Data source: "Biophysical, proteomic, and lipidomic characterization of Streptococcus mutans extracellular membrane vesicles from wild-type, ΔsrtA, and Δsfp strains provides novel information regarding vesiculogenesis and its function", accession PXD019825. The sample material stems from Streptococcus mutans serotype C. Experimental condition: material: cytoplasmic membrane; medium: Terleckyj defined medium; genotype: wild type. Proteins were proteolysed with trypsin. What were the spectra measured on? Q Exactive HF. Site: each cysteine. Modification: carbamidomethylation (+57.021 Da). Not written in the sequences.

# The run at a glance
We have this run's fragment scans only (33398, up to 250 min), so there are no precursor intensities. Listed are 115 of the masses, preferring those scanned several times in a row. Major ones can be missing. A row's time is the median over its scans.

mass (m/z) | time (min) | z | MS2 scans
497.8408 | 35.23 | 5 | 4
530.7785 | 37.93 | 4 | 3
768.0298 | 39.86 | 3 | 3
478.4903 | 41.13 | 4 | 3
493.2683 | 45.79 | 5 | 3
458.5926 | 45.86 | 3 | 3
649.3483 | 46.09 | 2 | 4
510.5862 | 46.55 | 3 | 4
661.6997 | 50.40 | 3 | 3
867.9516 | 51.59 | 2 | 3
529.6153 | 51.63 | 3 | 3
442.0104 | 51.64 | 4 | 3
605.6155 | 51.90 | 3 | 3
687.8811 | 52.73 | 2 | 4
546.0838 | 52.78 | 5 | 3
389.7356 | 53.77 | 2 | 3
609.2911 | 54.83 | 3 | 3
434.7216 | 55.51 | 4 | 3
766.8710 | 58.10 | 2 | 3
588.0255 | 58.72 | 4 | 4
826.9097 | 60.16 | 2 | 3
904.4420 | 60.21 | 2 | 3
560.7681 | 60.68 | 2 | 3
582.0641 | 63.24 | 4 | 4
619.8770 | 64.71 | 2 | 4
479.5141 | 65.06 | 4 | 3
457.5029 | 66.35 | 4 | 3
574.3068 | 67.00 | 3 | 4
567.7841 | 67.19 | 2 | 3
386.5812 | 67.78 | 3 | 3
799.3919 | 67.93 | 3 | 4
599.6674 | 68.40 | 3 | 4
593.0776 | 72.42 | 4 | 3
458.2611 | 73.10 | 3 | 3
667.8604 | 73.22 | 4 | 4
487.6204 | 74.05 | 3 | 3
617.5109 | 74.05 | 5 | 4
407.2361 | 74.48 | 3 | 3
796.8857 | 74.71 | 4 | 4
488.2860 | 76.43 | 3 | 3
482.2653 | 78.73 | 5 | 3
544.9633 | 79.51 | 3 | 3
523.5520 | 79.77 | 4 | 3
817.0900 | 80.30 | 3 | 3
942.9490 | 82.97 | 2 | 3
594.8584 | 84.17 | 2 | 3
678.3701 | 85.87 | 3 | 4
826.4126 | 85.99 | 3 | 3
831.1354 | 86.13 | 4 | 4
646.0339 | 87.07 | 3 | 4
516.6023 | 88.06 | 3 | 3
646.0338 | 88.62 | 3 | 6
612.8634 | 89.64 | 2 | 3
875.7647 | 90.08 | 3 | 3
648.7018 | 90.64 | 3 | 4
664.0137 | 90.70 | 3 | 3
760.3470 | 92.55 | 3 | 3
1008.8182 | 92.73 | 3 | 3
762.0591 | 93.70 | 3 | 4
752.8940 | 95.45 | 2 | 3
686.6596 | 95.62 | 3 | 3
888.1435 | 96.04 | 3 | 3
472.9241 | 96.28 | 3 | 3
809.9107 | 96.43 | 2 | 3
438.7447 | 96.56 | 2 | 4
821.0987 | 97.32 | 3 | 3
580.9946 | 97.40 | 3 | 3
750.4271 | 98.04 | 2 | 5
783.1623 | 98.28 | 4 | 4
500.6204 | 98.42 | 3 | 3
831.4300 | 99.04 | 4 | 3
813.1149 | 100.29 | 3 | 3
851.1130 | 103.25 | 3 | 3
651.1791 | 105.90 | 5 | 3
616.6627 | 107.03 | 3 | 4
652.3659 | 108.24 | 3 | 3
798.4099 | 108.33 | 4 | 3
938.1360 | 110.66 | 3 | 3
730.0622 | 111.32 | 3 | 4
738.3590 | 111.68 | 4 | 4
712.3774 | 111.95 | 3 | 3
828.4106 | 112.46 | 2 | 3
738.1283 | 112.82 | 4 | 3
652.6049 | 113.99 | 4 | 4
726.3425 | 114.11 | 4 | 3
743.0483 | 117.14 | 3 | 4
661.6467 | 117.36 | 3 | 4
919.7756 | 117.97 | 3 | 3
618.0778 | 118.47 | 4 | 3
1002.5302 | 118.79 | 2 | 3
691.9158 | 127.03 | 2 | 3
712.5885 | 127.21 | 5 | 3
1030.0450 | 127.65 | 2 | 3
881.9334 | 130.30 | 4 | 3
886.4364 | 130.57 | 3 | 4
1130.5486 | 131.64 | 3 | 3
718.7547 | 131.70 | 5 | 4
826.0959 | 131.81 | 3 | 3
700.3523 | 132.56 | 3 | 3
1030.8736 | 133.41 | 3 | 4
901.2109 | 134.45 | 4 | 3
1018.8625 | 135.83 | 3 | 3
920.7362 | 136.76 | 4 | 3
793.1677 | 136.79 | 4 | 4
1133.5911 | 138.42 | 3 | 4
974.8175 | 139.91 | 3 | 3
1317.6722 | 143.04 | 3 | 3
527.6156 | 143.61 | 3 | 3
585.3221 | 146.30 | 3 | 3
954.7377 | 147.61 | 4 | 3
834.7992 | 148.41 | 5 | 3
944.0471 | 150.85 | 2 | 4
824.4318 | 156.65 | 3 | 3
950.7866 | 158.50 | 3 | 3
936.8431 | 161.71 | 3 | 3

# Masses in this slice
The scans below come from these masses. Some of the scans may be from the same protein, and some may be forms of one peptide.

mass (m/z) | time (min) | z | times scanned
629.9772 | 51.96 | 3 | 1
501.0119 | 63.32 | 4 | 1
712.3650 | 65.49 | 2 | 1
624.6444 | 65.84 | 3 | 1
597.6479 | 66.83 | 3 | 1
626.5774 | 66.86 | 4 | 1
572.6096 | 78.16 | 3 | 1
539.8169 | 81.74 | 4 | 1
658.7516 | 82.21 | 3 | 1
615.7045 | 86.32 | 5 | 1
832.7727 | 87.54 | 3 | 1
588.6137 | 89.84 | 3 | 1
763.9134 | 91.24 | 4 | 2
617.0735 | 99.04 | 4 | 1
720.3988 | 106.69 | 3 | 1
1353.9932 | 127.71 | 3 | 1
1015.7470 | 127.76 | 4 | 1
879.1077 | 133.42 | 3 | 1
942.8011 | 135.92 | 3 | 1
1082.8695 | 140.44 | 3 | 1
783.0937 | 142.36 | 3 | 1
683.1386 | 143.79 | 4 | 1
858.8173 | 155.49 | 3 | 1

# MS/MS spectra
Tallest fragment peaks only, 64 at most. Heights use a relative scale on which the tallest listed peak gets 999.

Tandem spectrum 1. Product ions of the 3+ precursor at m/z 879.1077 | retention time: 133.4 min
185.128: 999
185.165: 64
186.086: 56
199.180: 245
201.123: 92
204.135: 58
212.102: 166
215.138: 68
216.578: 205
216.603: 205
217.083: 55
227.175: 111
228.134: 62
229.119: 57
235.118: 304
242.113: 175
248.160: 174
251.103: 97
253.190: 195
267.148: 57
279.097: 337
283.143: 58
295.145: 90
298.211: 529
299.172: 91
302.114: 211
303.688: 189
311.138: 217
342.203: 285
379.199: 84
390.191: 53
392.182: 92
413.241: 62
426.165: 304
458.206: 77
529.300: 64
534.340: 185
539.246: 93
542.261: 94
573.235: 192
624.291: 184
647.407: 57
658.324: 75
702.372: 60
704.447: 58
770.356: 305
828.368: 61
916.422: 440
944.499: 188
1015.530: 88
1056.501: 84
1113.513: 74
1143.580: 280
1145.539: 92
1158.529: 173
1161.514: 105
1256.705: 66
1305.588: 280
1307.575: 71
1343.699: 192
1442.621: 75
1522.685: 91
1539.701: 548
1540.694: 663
Possible peptides: {"LALLDYFFLPHFNQPYNYMTK": "90%"}
From: NADH oxidase (Q54453)
Fragment matches: y2+ (248.160), y3+ (379.199), y4+ (542.261), y7+ (916.422), y9+ (1158.529), y10+ (1305.588), y12+ (1539.701), y12++ (770.356), b2+ (185.128), b3+ (298.211), y12-NH3+ (1522.685), int(LLD) (342.203), int(LDY) (392.182), int(ALLD) (413.241), int(DYF) (426.165), int(YFF) (458.206), int(LDYF) (539.246), int(DYFF) (573.235), int(PHFNQ) (624.291), y12+ M+1 (1540.694)

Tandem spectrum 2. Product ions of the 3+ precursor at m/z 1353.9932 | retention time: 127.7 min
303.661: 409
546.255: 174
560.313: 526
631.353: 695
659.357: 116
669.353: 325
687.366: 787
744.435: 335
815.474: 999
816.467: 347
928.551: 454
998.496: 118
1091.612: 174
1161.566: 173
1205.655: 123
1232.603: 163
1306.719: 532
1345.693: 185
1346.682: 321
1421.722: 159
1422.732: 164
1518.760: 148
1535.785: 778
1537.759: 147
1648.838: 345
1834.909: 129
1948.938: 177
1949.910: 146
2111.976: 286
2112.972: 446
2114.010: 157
Possible peptides: {"KQETSIPDVYAIGDCATVYDNAINDTNYIALASNALR": "99%"}
From: NADH oxidase (Q54453)
Fragment matches: y5+ (560.313), y6+ (631.353), y7+ (744.435), y8+ (815.474), y9+ (928.551), y10+ (1091.612), y11+ (1205.655), y12+ (1306.719), y13+ (1421.722), y14+ (1535.785), y15+ (1648.838), b6+ (687.366), b9+ (998.496), b10+ (1161.566), b11+ (1232.603), b12+ (1345.693), b18+ (1948.938), b19+ (2111.976), y14-NH3+ (1518.760), b6-H2O+ (669.353), int(PDVYA) (546.255), y13+ M+1 (1422.732), b19+ M+1 (2112.972)

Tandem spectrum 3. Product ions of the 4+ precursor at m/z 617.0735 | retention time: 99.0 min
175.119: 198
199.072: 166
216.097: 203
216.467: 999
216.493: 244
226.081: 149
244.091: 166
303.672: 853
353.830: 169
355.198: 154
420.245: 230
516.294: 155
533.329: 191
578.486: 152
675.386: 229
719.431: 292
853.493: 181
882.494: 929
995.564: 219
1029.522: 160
Possible peptides: {"NEAGAMWLKDPEKIYSVISSVK": "90%"}
From: tRNA-dihydrouridine synthase (SMU_187c, Q8DW83)
Fragment matches: y4+ (420.245), y5+ (533.329), y7+ (719.431), y8+ (882.494), y12++ (675.386), y15++ (853.493), b2+ (244.091), b2-H2O+ (226.081), a2+ (216.097), int(PEK) (355.198)

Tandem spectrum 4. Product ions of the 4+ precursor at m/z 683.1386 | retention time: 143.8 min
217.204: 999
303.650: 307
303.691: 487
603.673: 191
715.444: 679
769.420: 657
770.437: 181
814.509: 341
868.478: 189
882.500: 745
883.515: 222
Possible peptides: {"LLRQEELLAAFFENQLVAVLEKR": "60%", "something unlisted": "40%"}
From: tRNA pseudouridine synthase B (truB, Q8DU15), if the peptide is right
Fragment matches: y6+ (715.444), y7+ (814.509), b6+ (769.420), b7+ (882.500)

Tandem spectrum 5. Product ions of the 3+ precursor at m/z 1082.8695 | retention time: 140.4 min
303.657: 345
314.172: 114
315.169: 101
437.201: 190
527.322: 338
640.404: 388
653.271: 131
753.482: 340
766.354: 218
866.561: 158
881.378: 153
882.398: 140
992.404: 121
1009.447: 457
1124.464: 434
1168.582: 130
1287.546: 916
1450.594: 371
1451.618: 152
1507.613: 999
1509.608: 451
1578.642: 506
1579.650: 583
Possible peptides: {"LGKEVILIDVVDTCLAGYYDQDLSEMMR": "90%"}
From: NADH oxidase (Q54453)
Fragment matches: y3+ (437.201), y5+ (653.271), y6+ (766.354), y7+ (881.378), y8+ (1009.447), y9+ (1124.464), y10+ (1287.546), y11+ (1450.594), y12+ (1507.613), y13+ (1578.642), b5+ (527.322), b6+ (640.404), b7+ (753.482), b8+ (866.561), y8-NH3+ (992.404), int(DVV) (314.172), y13+ M+1 (1579.650)

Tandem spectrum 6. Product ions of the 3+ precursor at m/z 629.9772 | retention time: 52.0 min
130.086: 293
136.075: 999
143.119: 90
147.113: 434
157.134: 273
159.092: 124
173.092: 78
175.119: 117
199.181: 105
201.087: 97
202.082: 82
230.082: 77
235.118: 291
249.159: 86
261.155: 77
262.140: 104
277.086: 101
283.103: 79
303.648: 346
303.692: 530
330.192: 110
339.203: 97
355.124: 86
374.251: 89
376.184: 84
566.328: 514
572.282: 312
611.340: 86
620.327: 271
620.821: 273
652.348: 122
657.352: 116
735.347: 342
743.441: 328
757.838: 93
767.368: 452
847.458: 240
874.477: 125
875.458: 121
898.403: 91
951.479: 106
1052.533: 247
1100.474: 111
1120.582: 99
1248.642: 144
Possible peptides: {"IYM[Oxidation]ESPVTAIDYDAKR": "90%"}
From: NADH oxidase (Q54453)
Fragment matches: y1+ (175.119), y3+ (374.251), y5+ (652.348), y6+ (767.368), y8+ (951.479), y9+ (1052.533), y11+ (1248.642), a2+ (249.159), Y immonium (136.075)

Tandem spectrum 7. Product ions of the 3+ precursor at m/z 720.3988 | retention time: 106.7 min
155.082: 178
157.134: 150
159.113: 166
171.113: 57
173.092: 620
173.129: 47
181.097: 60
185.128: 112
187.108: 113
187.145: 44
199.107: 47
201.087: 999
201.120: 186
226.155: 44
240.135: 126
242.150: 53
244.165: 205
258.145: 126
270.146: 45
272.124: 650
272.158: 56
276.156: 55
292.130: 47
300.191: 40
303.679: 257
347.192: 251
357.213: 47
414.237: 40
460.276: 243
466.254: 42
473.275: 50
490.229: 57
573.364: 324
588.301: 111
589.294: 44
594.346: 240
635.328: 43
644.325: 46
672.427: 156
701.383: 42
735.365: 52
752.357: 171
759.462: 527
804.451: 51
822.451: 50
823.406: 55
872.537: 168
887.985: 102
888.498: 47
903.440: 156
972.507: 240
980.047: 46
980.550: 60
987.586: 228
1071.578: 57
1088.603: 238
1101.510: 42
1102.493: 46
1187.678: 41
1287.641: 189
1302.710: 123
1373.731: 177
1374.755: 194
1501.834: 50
Possible peptides: {"RTASAGLDLSQALTLAEIAEK with an M+1 precursor": "65%", "something unlisted": "35%"}
From: tRNA pseudouridine synthase B (truB, Q8DU15), if the peptide is right
Fragment matches: y2+ (276.156), y3+ (347.192), y4+ (460.276), y9+ (987.586), y14+ (1501.834), b10+ (972.507), y2-H2O+ (258.145)

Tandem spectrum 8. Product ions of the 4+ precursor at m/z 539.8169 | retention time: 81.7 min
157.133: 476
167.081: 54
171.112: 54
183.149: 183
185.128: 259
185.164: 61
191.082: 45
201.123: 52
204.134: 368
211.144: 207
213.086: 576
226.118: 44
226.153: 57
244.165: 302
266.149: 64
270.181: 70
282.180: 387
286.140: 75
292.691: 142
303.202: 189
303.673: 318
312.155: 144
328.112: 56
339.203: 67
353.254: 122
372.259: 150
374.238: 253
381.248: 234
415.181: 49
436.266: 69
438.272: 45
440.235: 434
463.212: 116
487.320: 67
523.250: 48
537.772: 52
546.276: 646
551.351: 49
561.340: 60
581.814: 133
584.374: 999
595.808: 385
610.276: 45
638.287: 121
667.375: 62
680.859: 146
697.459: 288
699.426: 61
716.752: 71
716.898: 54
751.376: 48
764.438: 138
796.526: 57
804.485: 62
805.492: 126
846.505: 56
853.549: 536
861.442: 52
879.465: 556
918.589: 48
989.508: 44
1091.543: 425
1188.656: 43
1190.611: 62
Possible peptides: {"KIGHGGTLDPDVIGVLPIAVGK": "99%"}
From: tRNA pseudouridine synthase B (truB, Q8DU15)
Fragment matches: y2+ (204.134), y3+ (303.202), y4+ (374.238), y5+ (487.320), y5++ (244.165), y6+ (584.374), y6++ (292.691), y7+ (697.459), y8+ (796.526), y9+ (853.549), b4+ (436.266), b8+ (764.438), b9+ (879.465), b9++ (440.235), b11+ (1091.543), b11++ (546.276), b12+ (1190.611), b12++ (595.808), b14++ (680.859), b3-NH3+ (282.180), int(IA-CO) (157.133), int(IG) (171.112), int(LP-CO) (183.149), int(IA) (185.128), int(LP) (211.144), int(DP) (213.086), int(VIG) (270.181), int(PDV) (312.155), int(DPD) (328.112), int(PIAV) (381.248), int(PIAVG) (438.272)

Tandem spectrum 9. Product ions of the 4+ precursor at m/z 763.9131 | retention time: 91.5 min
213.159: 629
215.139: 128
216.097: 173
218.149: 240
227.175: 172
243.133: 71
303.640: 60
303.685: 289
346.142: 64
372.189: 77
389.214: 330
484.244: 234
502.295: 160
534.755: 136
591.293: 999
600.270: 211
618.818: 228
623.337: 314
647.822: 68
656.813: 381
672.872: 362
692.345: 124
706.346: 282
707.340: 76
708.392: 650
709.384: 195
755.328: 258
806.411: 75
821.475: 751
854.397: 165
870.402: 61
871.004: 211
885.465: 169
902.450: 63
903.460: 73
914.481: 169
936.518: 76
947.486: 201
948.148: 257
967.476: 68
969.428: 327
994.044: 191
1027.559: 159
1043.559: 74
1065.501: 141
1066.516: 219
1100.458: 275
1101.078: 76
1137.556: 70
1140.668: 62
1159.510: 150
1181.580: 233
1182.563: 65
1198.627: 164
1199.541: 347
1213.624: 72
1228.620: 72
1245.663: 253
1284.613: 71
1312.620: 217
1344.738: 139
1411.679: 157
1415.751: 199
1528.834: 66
Possible peptides: {"IVTDKASHDVDMVILAVGFRPNTALGNAK": "99%"}
From: NADH oxidase (Q54453)
Fragment matches: y2+ (218.149), y4+ (389.214), y5+ (502.295), y9+ (885.465), y12+ (1245.663), y12++ (623.337), y13+ (1344.738), y13++ (672.872), y14+ (1415.751), y14++ (708.392), y15+ (1528.834), y16++ (821.475), y17++ (871.004), y18++ (936.518), y19++ (994.044), y20++ (1043.559), y21++ (1101.078), y27+++ (947.486), b2+ (213.159), b9+ (967.476), b9++ (484.244), b11+ (1181.580), b11++ (591.293), b12+ (1312.620), b12++ (656.813), b13+ (1411.679), b13++ (706.346), y4-NH3+ (372.189), y12-NH3+ (1228.620), a12+ (1284.613), int(NT) (216.097), int(IL) (227.175), int(VDM) (346.142)

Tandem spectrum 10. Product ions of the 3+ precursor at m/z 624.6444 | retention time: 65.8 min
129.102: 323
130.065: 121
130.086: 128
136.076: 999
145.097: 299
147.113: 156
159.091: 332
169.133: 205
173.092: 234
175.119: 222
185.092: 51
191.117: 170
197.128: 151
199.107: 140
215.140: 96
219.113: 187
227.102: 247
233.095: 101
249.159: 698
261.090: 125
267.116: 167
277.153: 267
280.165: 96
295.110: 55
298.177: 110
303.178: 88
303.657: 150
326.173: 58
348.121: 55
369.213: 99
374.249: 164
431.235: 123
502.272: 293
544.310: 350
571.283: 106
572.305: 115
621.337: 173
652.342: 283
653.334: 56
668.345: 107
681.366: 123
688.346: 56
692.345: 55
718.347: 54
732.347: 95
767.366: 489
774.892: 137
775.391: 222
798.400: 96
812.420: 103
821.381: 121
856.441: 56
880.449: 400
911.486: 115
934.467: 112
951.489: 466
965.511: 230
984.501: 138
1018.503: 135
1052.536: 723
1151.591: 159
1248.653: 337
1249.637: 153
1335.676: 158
Compared with scan 6, the neutral mass is about 16.00 Da lighter. Recurring here: scan 6's y1+, y3+, y5+, y6+, y8+, y9+ and y11+.
Possible peptides: {"IYMESPVTAIDYDAKR": "99%"}
From: NADH oxidase (Q54453)
Fragment matches: y1+ (175.119), y3+ (374.249), y5+ (652.342), y6+ (767.366), y7+ (880.449), y8+ (951.489), y9+ (1052.536), y10+ (1151.591), y11+ (1248.653), y12+ (1335.676), y12++ (668.345), y14++ (798.400), b2+ (277.153), y8-NH3+ (934.467), a2+ (249.159), int(TA-CO) (145.097), int(PV-CO) (169.133), int(TA) (173.092), int(SP) (185.092), int(PV) (197.128), int(ME-CO) (233.095), int(ME) (261.090), int(YM-CO) (267.116), int(PVT-H2O) (280.165), int(YM) (295.110), int(PVT) (298.177), int(MES) (348.121), int(PVTA) (369.213), Y immonium (136.076)

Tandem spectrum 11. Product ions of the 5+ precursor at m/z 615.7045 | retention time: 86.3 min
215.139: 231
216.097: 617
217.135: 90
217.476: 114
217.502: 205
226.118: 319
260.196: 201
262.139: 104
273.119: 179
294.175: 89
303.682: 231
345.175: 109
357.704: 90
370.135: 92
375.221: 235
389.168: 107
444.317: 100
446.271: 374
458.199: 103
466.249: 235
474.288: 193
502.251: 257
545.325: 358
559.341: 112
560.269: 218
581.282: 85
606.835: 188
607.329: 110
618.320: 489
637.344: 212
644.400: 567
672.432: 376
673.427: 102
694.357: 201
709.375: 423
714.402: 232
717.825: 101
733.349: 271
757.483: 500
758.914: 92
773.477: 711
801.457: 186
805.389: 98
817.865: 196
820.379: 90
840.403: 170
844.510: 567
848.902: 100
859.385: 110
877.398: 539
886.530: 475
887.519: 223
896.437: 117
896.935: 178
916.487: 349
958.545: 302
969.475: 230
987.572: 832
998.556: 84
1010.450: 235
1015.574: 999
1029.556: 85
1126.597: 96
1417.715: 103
Possible peptides: {"TLHMLHIDEGEHPVSIQLFGSDGDSLAR": "90%"}
From: tRNA-dihydrouridine synthase (SMU_187c, Q8DW83)
Fragment matches: y4+ (446.271), y6+ (618.320), y7+ (733.349), y8+ (820.379), y9+ (877.398), b2+ (215.139), b14++ (805.389), b15++ (848.902), b17++ (969.475), y9-H2O+ (859.385), y11-H2O++ (560.269), b16-H2O++ (896.437), b16-H2O++ M+1 (896.935)

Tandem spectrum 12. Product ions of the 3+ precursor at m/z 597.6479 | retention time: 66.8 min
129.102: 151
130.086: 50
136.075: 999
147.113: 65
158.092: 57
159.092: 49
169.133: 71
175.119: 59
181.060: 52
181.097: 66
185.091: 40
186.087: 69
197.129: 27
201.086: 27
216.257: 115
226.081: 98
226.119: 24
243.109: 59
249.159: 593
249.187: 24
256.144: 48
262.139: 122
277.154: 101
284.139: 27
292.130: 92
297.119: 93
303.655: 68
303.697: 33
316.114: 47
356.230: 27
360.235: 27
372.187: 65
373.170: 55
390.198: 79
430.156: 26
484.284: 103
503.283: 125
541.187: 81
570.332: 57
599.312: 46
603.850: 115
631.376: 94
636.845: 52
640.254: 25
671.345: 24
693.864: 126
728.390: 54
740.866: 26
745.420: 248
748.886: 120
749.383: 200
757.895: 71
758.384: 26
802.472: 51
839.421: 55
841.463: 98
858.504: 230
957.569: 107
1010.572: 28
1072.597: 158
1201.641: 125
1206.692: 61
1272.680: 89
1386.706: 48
Possible peptides: {"LYQNAEDVINKLQDK": "99%"}
From: NADH oxidase (Q54453)
Fragment matches: y1+ (147.113), y2+ (262.139), y3+ (390.198), y4+ (503.283), y5+ (631.376), y6+ (745.420), y7+ (858.504), y8+ (957.569), y9+ (1072.597), y10+ (1201.641), y11+ (1272.680), y11++ (636.845), y12++ (693.864), y13++ (757.895), y14++ (839.421), b2+ (277.154), y1-H2O+ (129.102), y1-NH3+ (130.086), y3-H2O+ (372.187), y3-NH3+ (373.170), y6-NH3+ (728.390), y13-H2O++ (748.886), y13-NH3++ (749.383), a2+ (249.159), int(NA-CO) (158.092), int(NA) (186.087), int(AE) (201.086), int(QN) (243.109), int(YQ) (292.130), int(AED) (316.114), int(INK) (356.230), int(NAED) (430.156), int(NKLQ) (484.284), Y immonium (136.075)
Probably co-isolated: GMNPWPVAHTLLDGKR (3+), giving y1+ (175.119), y3+ (360.235), y7+ (802.472), y9+ (1010.572), y11+ (1206.692)

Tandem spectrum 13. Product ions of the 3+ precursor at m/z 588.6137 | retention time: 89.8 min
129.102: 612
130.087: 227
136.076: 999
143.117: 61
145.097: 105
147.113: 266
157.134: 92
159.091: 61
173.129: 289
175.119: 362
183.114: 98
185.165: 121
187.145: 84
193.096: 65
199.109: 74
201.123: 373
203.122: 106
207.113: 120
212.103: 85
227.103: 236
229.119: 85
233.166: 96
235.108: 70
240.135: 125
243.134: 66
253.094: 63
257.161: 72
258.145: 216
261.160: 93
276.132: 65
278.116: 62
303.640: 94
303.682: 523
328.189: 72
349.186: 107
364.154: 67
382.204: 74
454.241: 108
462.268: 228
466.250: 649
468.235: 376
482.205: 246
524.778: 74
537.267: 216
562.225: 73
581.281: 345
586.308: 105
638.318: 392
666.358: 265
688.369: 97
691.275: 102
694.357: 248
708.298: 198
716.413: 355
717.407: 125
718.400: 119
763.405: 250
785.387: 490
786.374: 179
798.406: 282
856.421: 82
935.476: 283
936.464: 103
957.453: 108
Possible peptides: {"FGYNPEVTAFTDFQK": "99%"}
From: NADH oxidase (Q54453)
Fragment matches: y1+ (147.113), y4+ (537.267), y5+ (638.318), y6+ (785.387), y7+ (856.421), b4+ (482.205), b6+ (708.298), y1-H2O+ (129.102), y1-NH3+ (130.087), y2-H2O+ (257.161), y2-NH3+ (258.145), b5-NH3+ (562.225), b6-NH3+ (691.275), int(FTD) (364.154), Y immonium (136.076)

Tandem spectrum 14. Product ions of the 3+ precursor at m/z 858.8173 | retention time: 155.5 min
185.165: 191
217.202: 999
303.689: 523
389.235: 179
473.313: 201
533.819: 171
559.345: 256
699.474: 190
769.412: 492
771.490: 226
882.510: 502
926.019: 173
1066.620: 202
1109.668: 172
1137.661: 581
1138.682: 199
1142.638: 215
Possible peptides: {"LLRQEELLAAFFENQLVAVLEK with an M+1 precursor": "90%"}
From: tRNA pseudouridine synthase B (truB, Q8DU15)
Fragment matches: y3+ (389.235), y5+ (559.345), y7+ (771.490), y10+ (1142.638), b6+ (769.412), b7+ (882.510), b9+ (1066.620), b9++ (533.819), b10+ (1137.661), a10+ (1109.668)

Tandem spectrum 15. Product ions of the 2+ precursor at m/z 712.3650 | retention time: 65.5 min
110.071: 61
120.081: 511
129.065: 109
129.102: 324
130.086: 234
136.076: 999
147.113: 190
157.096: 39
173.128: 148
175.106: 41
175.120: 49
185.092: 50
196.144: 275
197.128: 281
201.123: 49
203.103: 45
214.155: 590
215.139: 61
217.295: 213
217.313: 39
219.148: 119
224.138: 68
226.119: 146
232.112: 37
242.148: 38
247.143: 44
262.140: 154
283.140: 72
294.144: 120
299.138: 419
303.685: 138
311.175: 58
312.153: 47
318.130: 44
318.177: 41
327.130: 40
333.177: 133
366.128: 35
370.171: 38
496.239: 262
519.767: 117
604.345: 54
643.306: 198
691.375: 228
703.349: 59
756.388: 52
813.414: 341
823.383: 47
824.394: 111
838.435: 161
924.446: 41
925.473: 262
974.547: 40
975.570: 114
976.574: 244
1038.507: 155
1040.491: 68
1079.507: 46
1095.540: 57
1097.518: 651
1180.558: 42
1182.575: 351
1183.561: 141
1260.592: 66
Possible peptides: {"QISGPQGLFYADK": "99%"}
From: NADH oxidase (Q54453)
Fragment matches: y1+ (147.113), y2+ (262.140), y3+ (333.177), y4+ (496.239), y5+ (643.306), y6+ (756.388), y7+ (813.414), y9+ (1038.507), y9++ (519.767), y10+ (1095.540), y11+ (1182.575), b2+ (242.148), y1-H2O+ (129.102), y1-NH3+ (130.086), y8-NH3+ (924.446), b2-H2O+ (224.138), b3-H2O+ (311.175), b3-NH3+ (312.153), b12-NH3+ (1260.592), a2+ (214.155), precursor-H2O++ (703.349), int(IS-CO) (173.128), int(IS) (201.123), int(PQ) (226.119), int(GPQ) (283.140), int(SGPQ) (370.171), F immonium (120.081), Y immonium (136.076)
Probably co-isolated: YYGDSFSSALASR (2+), giving y1+ (175.120), b2+ (327.130), y7+ (691.375), y8+ (838.435), y9+ (925.473), y10+ (1040.491), y11+ (1097.518)

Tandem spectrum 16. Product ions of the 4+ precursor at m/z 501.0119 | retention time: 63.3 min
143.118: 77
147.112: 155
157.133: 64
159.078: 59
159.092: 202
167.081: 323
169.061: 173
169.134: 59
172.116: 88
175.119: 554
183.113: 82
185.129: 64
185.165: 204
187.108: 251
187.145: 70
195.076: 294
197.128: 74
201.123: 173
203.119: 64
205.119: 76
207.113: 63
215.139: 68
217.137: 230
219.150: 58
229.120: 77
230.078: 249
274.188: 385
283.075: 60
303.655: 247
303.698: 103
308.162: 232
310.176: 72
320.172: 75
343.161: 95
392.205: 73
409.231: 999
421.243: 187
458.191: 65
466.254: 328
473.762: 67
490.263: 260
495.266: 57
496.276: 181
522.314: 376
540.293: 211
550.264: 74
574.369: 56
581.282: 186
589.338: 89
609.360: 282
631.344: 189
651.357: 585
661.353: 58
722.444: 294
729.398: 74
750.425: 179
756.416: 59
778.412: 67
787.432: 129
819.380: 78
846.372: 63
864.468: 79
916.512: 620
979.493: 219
Possible peptides: {"TKLNSSFMIDNVEIPHR": "98%"}
From: tRNA-dihydrouridine synthase (SMU_187c, Q8DW83)
Fragment matches: y1+ (175.119), y3+ (409.231), y3++ (205.119), y4+ (522.314), y5+ (651.357), y6+ (750.425), y7+ (864.468), y8+ (979.493), b6+ (631.344), b7+ (778.412), y3-NH3+ (392.205), int(IDN) (343.161), int(DNVE) (458.191)

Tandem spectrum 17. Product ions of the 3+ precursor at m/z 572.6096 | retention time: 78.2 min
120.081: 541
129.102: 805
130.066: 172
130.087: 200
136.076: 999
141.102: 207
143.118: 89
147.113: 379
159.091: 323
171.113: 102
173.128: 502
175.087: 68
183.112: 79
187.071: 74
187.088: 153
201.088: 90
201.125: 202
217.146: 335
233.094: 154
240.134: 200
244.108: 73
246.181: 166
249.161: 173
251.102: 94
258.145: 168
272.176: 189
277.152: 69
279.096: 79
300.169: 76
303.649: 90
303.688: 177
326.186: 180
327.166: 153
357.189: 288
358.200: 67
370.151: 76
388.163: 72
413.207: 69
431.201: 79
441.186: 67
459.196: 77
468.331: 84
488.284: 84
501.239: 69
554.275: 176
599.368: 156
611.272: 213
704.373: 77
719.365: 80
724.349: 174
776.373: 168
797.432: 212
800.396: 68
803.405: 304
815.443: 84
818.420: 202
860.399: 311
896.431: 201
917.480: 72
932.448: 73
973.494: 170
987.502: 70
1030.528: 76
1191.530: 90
Relative to scan 10, this peptide measures about 156.10 Da lighter. Recurring here: that scan's b2+. Shifted by that mass: that scan's y6+ to 611.272 (y5+ here), y7+ to 724.349 (y6+ here), y9+ to 896.431 (y8+ here).
Possible peptides: {"IYMESPVTAIDYDAK": "90%"}
From: NADH oxidase (Q54453)
Fragment matches: y1+ (147.113), y5+ (611.272), y6+ (724.349), y8+ (896.431), b2+ (277.152), y1-H2O+ (129.102), y1-NH3+ (130.087), y2-NH3+ (201.125), a2+ (249.161), Y immonium (136.076)

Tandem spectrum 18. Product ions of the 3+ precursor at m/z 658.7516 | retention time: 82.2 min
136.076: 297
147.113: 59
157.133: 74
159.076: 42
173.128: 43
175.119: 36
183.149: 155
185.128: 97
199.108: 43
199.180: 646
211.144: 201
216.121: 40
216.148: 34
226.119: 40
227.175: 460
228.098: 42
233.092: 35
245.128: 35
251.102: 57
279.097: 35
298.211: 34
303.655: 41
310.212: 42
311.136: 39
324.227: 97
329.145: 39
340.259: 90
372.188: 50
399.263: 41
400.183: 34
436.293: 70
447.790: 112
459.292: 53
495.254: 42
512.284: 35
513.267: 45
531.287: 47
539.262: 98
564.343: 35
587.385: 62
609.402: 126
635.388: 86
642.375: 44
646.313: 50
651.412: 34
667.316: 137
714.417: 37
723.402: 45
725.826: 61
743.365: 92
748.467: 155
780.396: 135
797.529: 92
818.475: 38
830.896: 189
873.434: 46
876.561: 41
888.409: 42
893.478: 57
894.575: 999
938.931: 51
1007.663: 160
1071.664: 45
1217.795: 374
Possible peptides: {"LILATGSTPILPPIKGAAIK": "90%"}
From: NADH oxidase (Q54453)
Fragment matches: y1+ (147.113), y5+ (459.292), y6+ (587.385), y8+ (797.529), y8++ (399.263), y9+ (894.575), y9++ (447.790), y10+ (1007.663), y12+ (1217.795), y12++ (609.402), b2+ (227.175), b3+ (340.259), y13-NH3++ (651.412), a2+ (199.180), int(LA-CO) (157.133), int(TG) (159.076), int(PI-CO) (183.149), int(LA) (185.128), int(TP) (199.108), int(PI) (211.144), int(ILA) (298.211), int(PIL) (324.227), int(PPIK) (436.293)
Probably co-isolated: VVQNATLTEQLLQYSNR (3+), giving y1+ (175.119), b5+ (512.284), y5+ (667.316), y6+ (780.396), y7+ (893.478)

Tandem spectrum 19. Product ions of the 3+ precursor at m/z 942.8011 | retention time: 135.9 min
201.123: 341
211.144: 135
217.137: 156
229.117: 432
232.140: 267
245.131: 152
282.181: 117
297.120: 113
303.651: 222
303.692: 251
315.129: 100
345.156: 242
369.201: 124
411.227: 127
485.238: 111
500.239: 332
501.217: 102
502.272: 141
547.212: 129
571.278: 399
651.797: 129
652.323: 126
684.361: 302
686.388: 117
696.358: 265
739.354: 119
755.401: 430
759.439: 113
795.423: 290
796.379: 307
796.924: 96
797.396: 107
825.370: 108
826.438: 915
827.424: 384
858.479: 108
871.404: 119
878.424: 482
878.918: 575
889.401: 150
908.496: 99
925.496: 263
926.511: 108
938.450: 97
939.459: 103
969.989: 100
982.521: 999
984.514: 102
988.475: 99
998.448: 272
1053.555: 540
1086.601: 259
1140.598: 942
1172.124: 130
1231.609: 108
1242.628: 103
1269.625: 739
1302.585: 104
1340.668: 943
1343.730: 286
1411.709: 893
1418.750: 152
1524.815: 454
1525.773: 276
Possible peptides: {"TGWSDASLAVENALAAESAGVAALAMHGR": "99%"}
From: tRNA-dihydrouridine synthase (SMU_187c, Q8DW83)
Fragment matches: y2+ (232.140), y3+ (369.201), y4+ (500.239), y5+ (571.278), y6+ (684.361), y7+ (755.401), y8+ (826.438), y9+ (925.496), y10+ (982.521), y11+ (1053.555), y12+ (1140.598), y13+ (1269.625), y14+ (1340.668), y15+ (1411.709), y16+ (1524.815), b3+ (345.156), b5+ (547.212), b9+ (889.401), b10+ (988.475), b13+ (1302.585), b9-H2O+ (871.404), int(SL) (201.123), int(VE) (229.117), int(ENA-H2O) (297.120), int(ENA) (315.129)

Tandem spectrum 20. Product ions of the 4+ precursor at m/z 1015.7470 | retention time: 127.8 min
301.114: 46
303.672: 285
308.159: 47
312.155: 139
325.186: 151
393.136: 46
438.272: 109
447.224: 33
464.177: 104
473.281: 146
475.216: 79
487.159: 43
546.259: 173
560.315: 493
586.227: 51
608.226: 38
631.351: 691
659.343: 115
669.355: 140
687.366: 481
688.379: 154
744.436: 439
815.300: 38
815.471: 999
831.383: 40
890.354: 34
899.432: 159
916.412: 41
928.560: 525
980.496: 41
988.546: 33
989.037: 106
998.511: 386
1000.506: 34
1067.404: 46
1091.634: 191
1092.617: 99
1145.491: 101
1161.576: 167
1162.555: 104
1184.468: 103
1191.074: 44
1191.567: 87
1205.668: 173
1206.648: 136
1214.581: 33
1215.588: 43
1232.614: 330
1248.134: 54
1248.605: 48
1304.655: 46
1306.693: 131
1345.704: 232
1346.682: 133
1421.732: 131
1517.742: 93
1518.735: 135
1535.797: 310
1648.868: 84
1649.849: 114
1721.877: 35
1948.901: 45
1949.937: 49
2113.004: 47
Same neutral mass as scan 2, at another charge and at about the same time. The peaks in common include scan 2's y8+, y9+, y10+, y11+, y12+, y13+, y14+ and y15+.
Possible peptides: {"KQETSIPDVYAIGDCATVYDNAINDTNYIALASNALR": "99%"}
From: NADH oxidase (Q54453)
Fragment matches: y4+ (473.281), y5+ (560.315), y6+ (631.351), y7+ (744.436), y8+ (815.471), y9+ (928.560), y10+ (1091.634), y11+ (1205.668), y12+ (1306.693), y13+ (1421.732), y14+ (1535.797), y15+ (1648.868), b6+ (687.366), b8+ (899.432), b9+ (998.511), b10+ (1161.576), b11+ (1232.614), b12+ (1345.704), b14+ (1517.742), b18+ (1948.901), y14-NH3+ (1518.735), b6-H2O+ (669.355), b9-H2O+ (980.496), b11-NH3+ (1215.588), int(DNA) (301.114), int(PDV) (312.155), int(YDNA) (464.177), int(PDVY) (475.216), int(PDVYA) (546.259), int(PDVYAI) (659.343)

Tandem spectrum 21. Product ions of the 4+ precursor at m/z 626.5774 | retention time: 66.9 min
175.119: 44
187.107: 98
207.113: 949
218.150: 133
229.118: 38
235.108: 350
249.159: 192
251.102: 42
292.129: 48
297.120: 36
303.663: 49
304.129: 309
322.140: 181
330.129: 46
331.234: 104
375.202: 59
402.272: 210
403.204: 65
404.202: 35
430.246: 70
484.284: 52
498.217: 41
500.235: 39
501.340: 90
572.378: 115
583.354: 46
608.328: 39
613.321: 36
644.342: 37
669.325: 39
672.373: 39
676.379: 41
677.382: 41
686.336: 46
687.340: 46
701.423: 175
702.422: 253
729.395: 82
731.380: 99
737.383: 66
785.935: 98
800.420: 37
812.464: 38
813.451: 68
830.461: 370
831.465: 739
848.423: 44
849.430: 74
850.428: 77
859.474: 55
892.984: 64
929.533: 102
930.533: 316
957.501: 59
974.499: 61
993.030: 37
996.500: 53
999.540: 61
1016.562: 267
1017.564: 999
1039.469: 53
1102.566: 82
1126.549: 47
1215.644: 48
Compared with scan 12, the neutral mass is about 712.36 Da heavier. Shifted by that mass, divided by the ion's charge: scan 12's y1+ to 859.474 (y7+ here), y2+ to 974.499 (y8+ here), y3+ to 1102.566 (y9+ here), y4+ to 1215.644 (y10+ here), y11++ to 993.030 (y17++ here).
Possible peptides: {"LYQNAEDVINKLQDKSQNLNR": "90%"}
From: NADH oxidase (Q54453)
Fragment matches: y1+ (175.119), y5+ (644.342), y6+ (731.380), y7+ (859.474), y7++ (430.246), y8+ (974.499), y9+ (1102.566), y10+ (1215.644), y10++ (608.328), y11++ (672.373), y12++ (729.395), y13++ (785.935), y15++ (892.984), y16++ (957.501), y17++ (993.030), a2+ (249.159)
Probably co-isolated: AYSVEEAVALAK (2+), giving y2+ (218.150), b2+ (235.108), b3+ (322.140), y3+ (331.234), y4+ (402.272), y5+ (501.340), y6+ (572.378), y7+ (701.423), y8+ (830.461), y9+ (929.533), y10+ (1016.562)

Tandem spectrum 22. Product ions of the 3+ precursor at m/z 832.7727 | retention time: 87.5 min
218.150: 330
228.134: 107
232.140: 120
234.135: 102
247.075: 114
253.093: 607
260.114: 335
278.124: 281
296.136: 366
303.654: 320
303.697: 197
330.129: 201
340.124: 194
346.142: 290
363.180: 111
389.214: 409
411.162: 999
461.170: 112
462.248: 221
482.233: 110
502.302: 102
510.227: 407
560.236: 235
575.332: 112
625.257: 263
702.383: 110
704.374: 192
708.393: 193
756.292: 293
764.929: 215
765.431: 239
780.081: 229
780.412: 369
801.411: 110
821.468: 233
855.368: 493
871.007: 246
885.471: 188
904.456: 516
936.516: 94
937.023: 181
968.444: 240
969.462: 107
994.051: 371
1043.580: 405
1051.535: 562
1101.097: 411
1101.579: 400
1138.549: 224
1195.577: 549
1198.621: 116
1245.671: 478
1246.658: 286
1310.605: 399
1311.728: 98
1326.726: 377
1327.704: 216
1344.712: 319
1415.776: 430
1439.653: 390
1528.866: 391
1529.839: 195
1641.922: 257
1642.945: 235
Relative to scan 9, the neutral mass is about 556.33 Da lighter. Recurring here: scan 9's y14++, y15+, y16++, y17++, y18++, y19++, y20++ and y21++. Shifted by that mass: scan 9's b11+ to 625.257 (b6+ here), b12+ to 756.292 (b7+ here), b13+ to 855.368 (b8+ here).
Possible peptides: {"ASHDVDMVILAVGFRPNTALGNAK": "99%"}
From: NADH oxidase (Q54453)
Fragment matches: y2+ (218.150), y4+ (389.214), y5+ (502.302), y9+ (885.471), y12+ (1245.671), y13+ (1344.712), y14+ (1415.776), y14++ (708.393), y15+ (1528.866), y15++ (764.929), y16+ (1641.922), y16++ (821.468), y17++ (871.007), y18++ (936.516), y19++ (994.051), y20++ (1043.580), y21++ (1101.097), y22+++ (780.081), b3+ (296.136), b4+ (411.162), b5+ (510.227), b6+ (625.257), b7+ (756.292), b8+ (855.368), b9+ (968.444), y13-H2O+ (1326.726), y13-NH3+ (1327.704), b3-H2O+ (278.124), a5+ (482.233), int(AVG) (228.134), int(DM) (247.075), int(HD) (253.093), int(DVD) (330.129), int(SHD) (340.124), int(VDM) (346.142), int(DVDM) (461.170), y15++ M+1 (765.431), y22+++ M+1 (780.412), y18++ M+1 (937.023)

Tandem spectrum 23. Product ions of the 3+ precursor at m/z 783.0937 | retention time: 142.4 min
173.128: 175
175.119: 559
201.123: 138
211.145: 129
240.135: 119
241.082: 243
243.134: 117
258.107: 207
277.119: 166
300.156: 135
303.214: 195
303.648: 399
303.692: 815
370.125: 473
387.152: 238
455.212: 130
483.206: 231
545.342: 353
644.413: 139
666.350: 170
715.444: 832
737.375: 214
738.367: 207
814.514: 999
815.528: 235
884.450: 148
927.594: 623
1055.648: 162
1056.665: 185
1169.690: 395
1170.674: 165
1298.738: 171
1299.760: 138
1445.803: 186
Possible peptides: {"QEELLAAFFENQLVAVLEKR": "99%"}
From: tRNA pseudouridine synthase B (truB, Q8DU15)
Fragment matches: y1+ (175.119), y2+ (303.214), y4+ (545.342), y5+ (644.413), y6+ (715.444), y7+ (814.514), y8+ (927.594), y9+ (1055.648), y10+ (1169.690), y11+ (1298.738), y12+ (1445.803), b2+ (258.107), b3+ (387.152), b2-NH3+ (241.082), b3-NH3+ (370.125), b4-NH3+ (483.206), b6-H2O+ (666.350), b7-H2O+ (737.375), b7-NH3+ (738.367), b8-H2O+ (884.450), int(EL) (243.134), int(FE) (277.119)

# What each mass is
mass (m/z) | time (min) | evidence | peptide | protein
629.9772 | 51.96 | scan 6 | IYM[Oxidation]ESPVTAIDYDAKR | NADH oxidase (Q54453)
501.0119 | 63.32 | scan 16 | TKLNSSFMIDNVEIPHR | tRNA-dihydrouridine synthase (Q8DW83)
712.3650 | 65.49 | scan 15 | QISGPQGLFYADK | NADH oxidase (Q54453)
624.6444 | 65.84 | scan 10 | IYMESPVTAIDYDAKR | NADH oxidase (Q54453)
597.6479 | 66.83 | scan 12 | LYQNAEDVINKLQDK | NADH oxidase (Q54453)
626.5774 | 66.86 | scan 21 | LYQNAEDVINKLQDKSQNLNR | NADH oxidase (Q54453)
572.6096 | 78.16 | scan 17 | IYMESPVTAIDYDAK | NADH oxidase (Q54453)
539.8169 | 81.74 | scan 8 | KIGHGGTLDPDVIGVLPIAVGK | truB
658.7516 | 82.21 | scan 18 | LILATGSTPILPPIKGAAIK | NADH oxidase (Q54453)
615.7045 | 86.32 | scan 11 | TLHMLHIDEGEHPVSIQLFGSDGDSLAR | tRNA-dihydrouridine synthase (Q8DW83)
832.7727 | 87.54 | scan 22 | ASHDVDMVILAVGFRPNTALGNAK | NADH oxidase (Q54453)
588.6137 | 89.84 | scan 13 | FGYNPEVTAFTDFQK | NADH oxidase (Q54453)
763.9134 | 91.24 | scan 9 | IVTDKASHDVDMVILAVGFRPNTALGNAK | NADH oxidase (Q54453)
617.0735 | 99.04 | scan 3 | NEAGAMWLKDPEKIYSVISSVK | tRNA-dihydrouridine synthase (Q8DW83)
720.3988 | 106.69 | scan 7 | RTASAGLDLSQALTLAEIAEK with an M+1 precursor (uncertain) | truB, if the peptide is right
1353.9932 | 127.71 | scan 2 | KQETSIPDVYAIGDCATVYDNAINDTNYIALASNALR | NADH oxidase (Q54453)
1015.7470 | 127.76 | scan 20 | KQETSIPDVYAIGDCATVYDNAINDTNYIALASNALR | NADH oxidase (Q54453)
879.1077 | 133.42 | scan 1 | LALLDYFFLPHFNQPYNYMTK | NADH oxidase (Q54453)
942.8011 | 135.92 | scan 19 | TGWSDASLAVENALAAESAGVAALAMHGR | tRNA-dihydrouridine synthase (Q8DW83)
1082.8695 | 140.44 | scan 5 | LGKEVILIDVVDTCLAGYYDQDLSEMMR | NADH oxidase (Q54453)
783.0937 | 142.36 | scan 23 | QEELLAAFFENQLVAVLEKR | truB
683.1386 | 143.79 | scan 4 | LLRQEELLAAFFENQLVAVLEKR (uncertain) | truB, if the peptide is right
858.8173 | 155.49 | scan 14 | LLRQEELLAAFFENQLVAVLEK with an M+1 precursor | truB

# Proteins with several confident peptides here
- Scans 1, 2, 5, 6, 9, 10, 12, 13, 15, 17, 18, 20, 21 and 22: 12 peptides of NADH oxidase (Q54453). These scans cover residues 53-65, 75-90, 107-126, 144-164, 184-211, 239-267, 281-317, 362-376 and 431-451 of its 457 residues.
- Scans 3, 11, 16 and 19: 4 peptides of tRNA-dihydrouridine synthase (SMU_187c, Q8DW83). These scans cover residues 2-18, 61-88, 116-137 and 150-178 of its 325 residues.
- Scans 8, 14 and 23: 3 peptides of tRNA pseudouridine synthase B (truB, Q8DU15). These scans cover residues 31-52 and 260-282 of its 293 residues. Scans 4 and 7 may belong here too.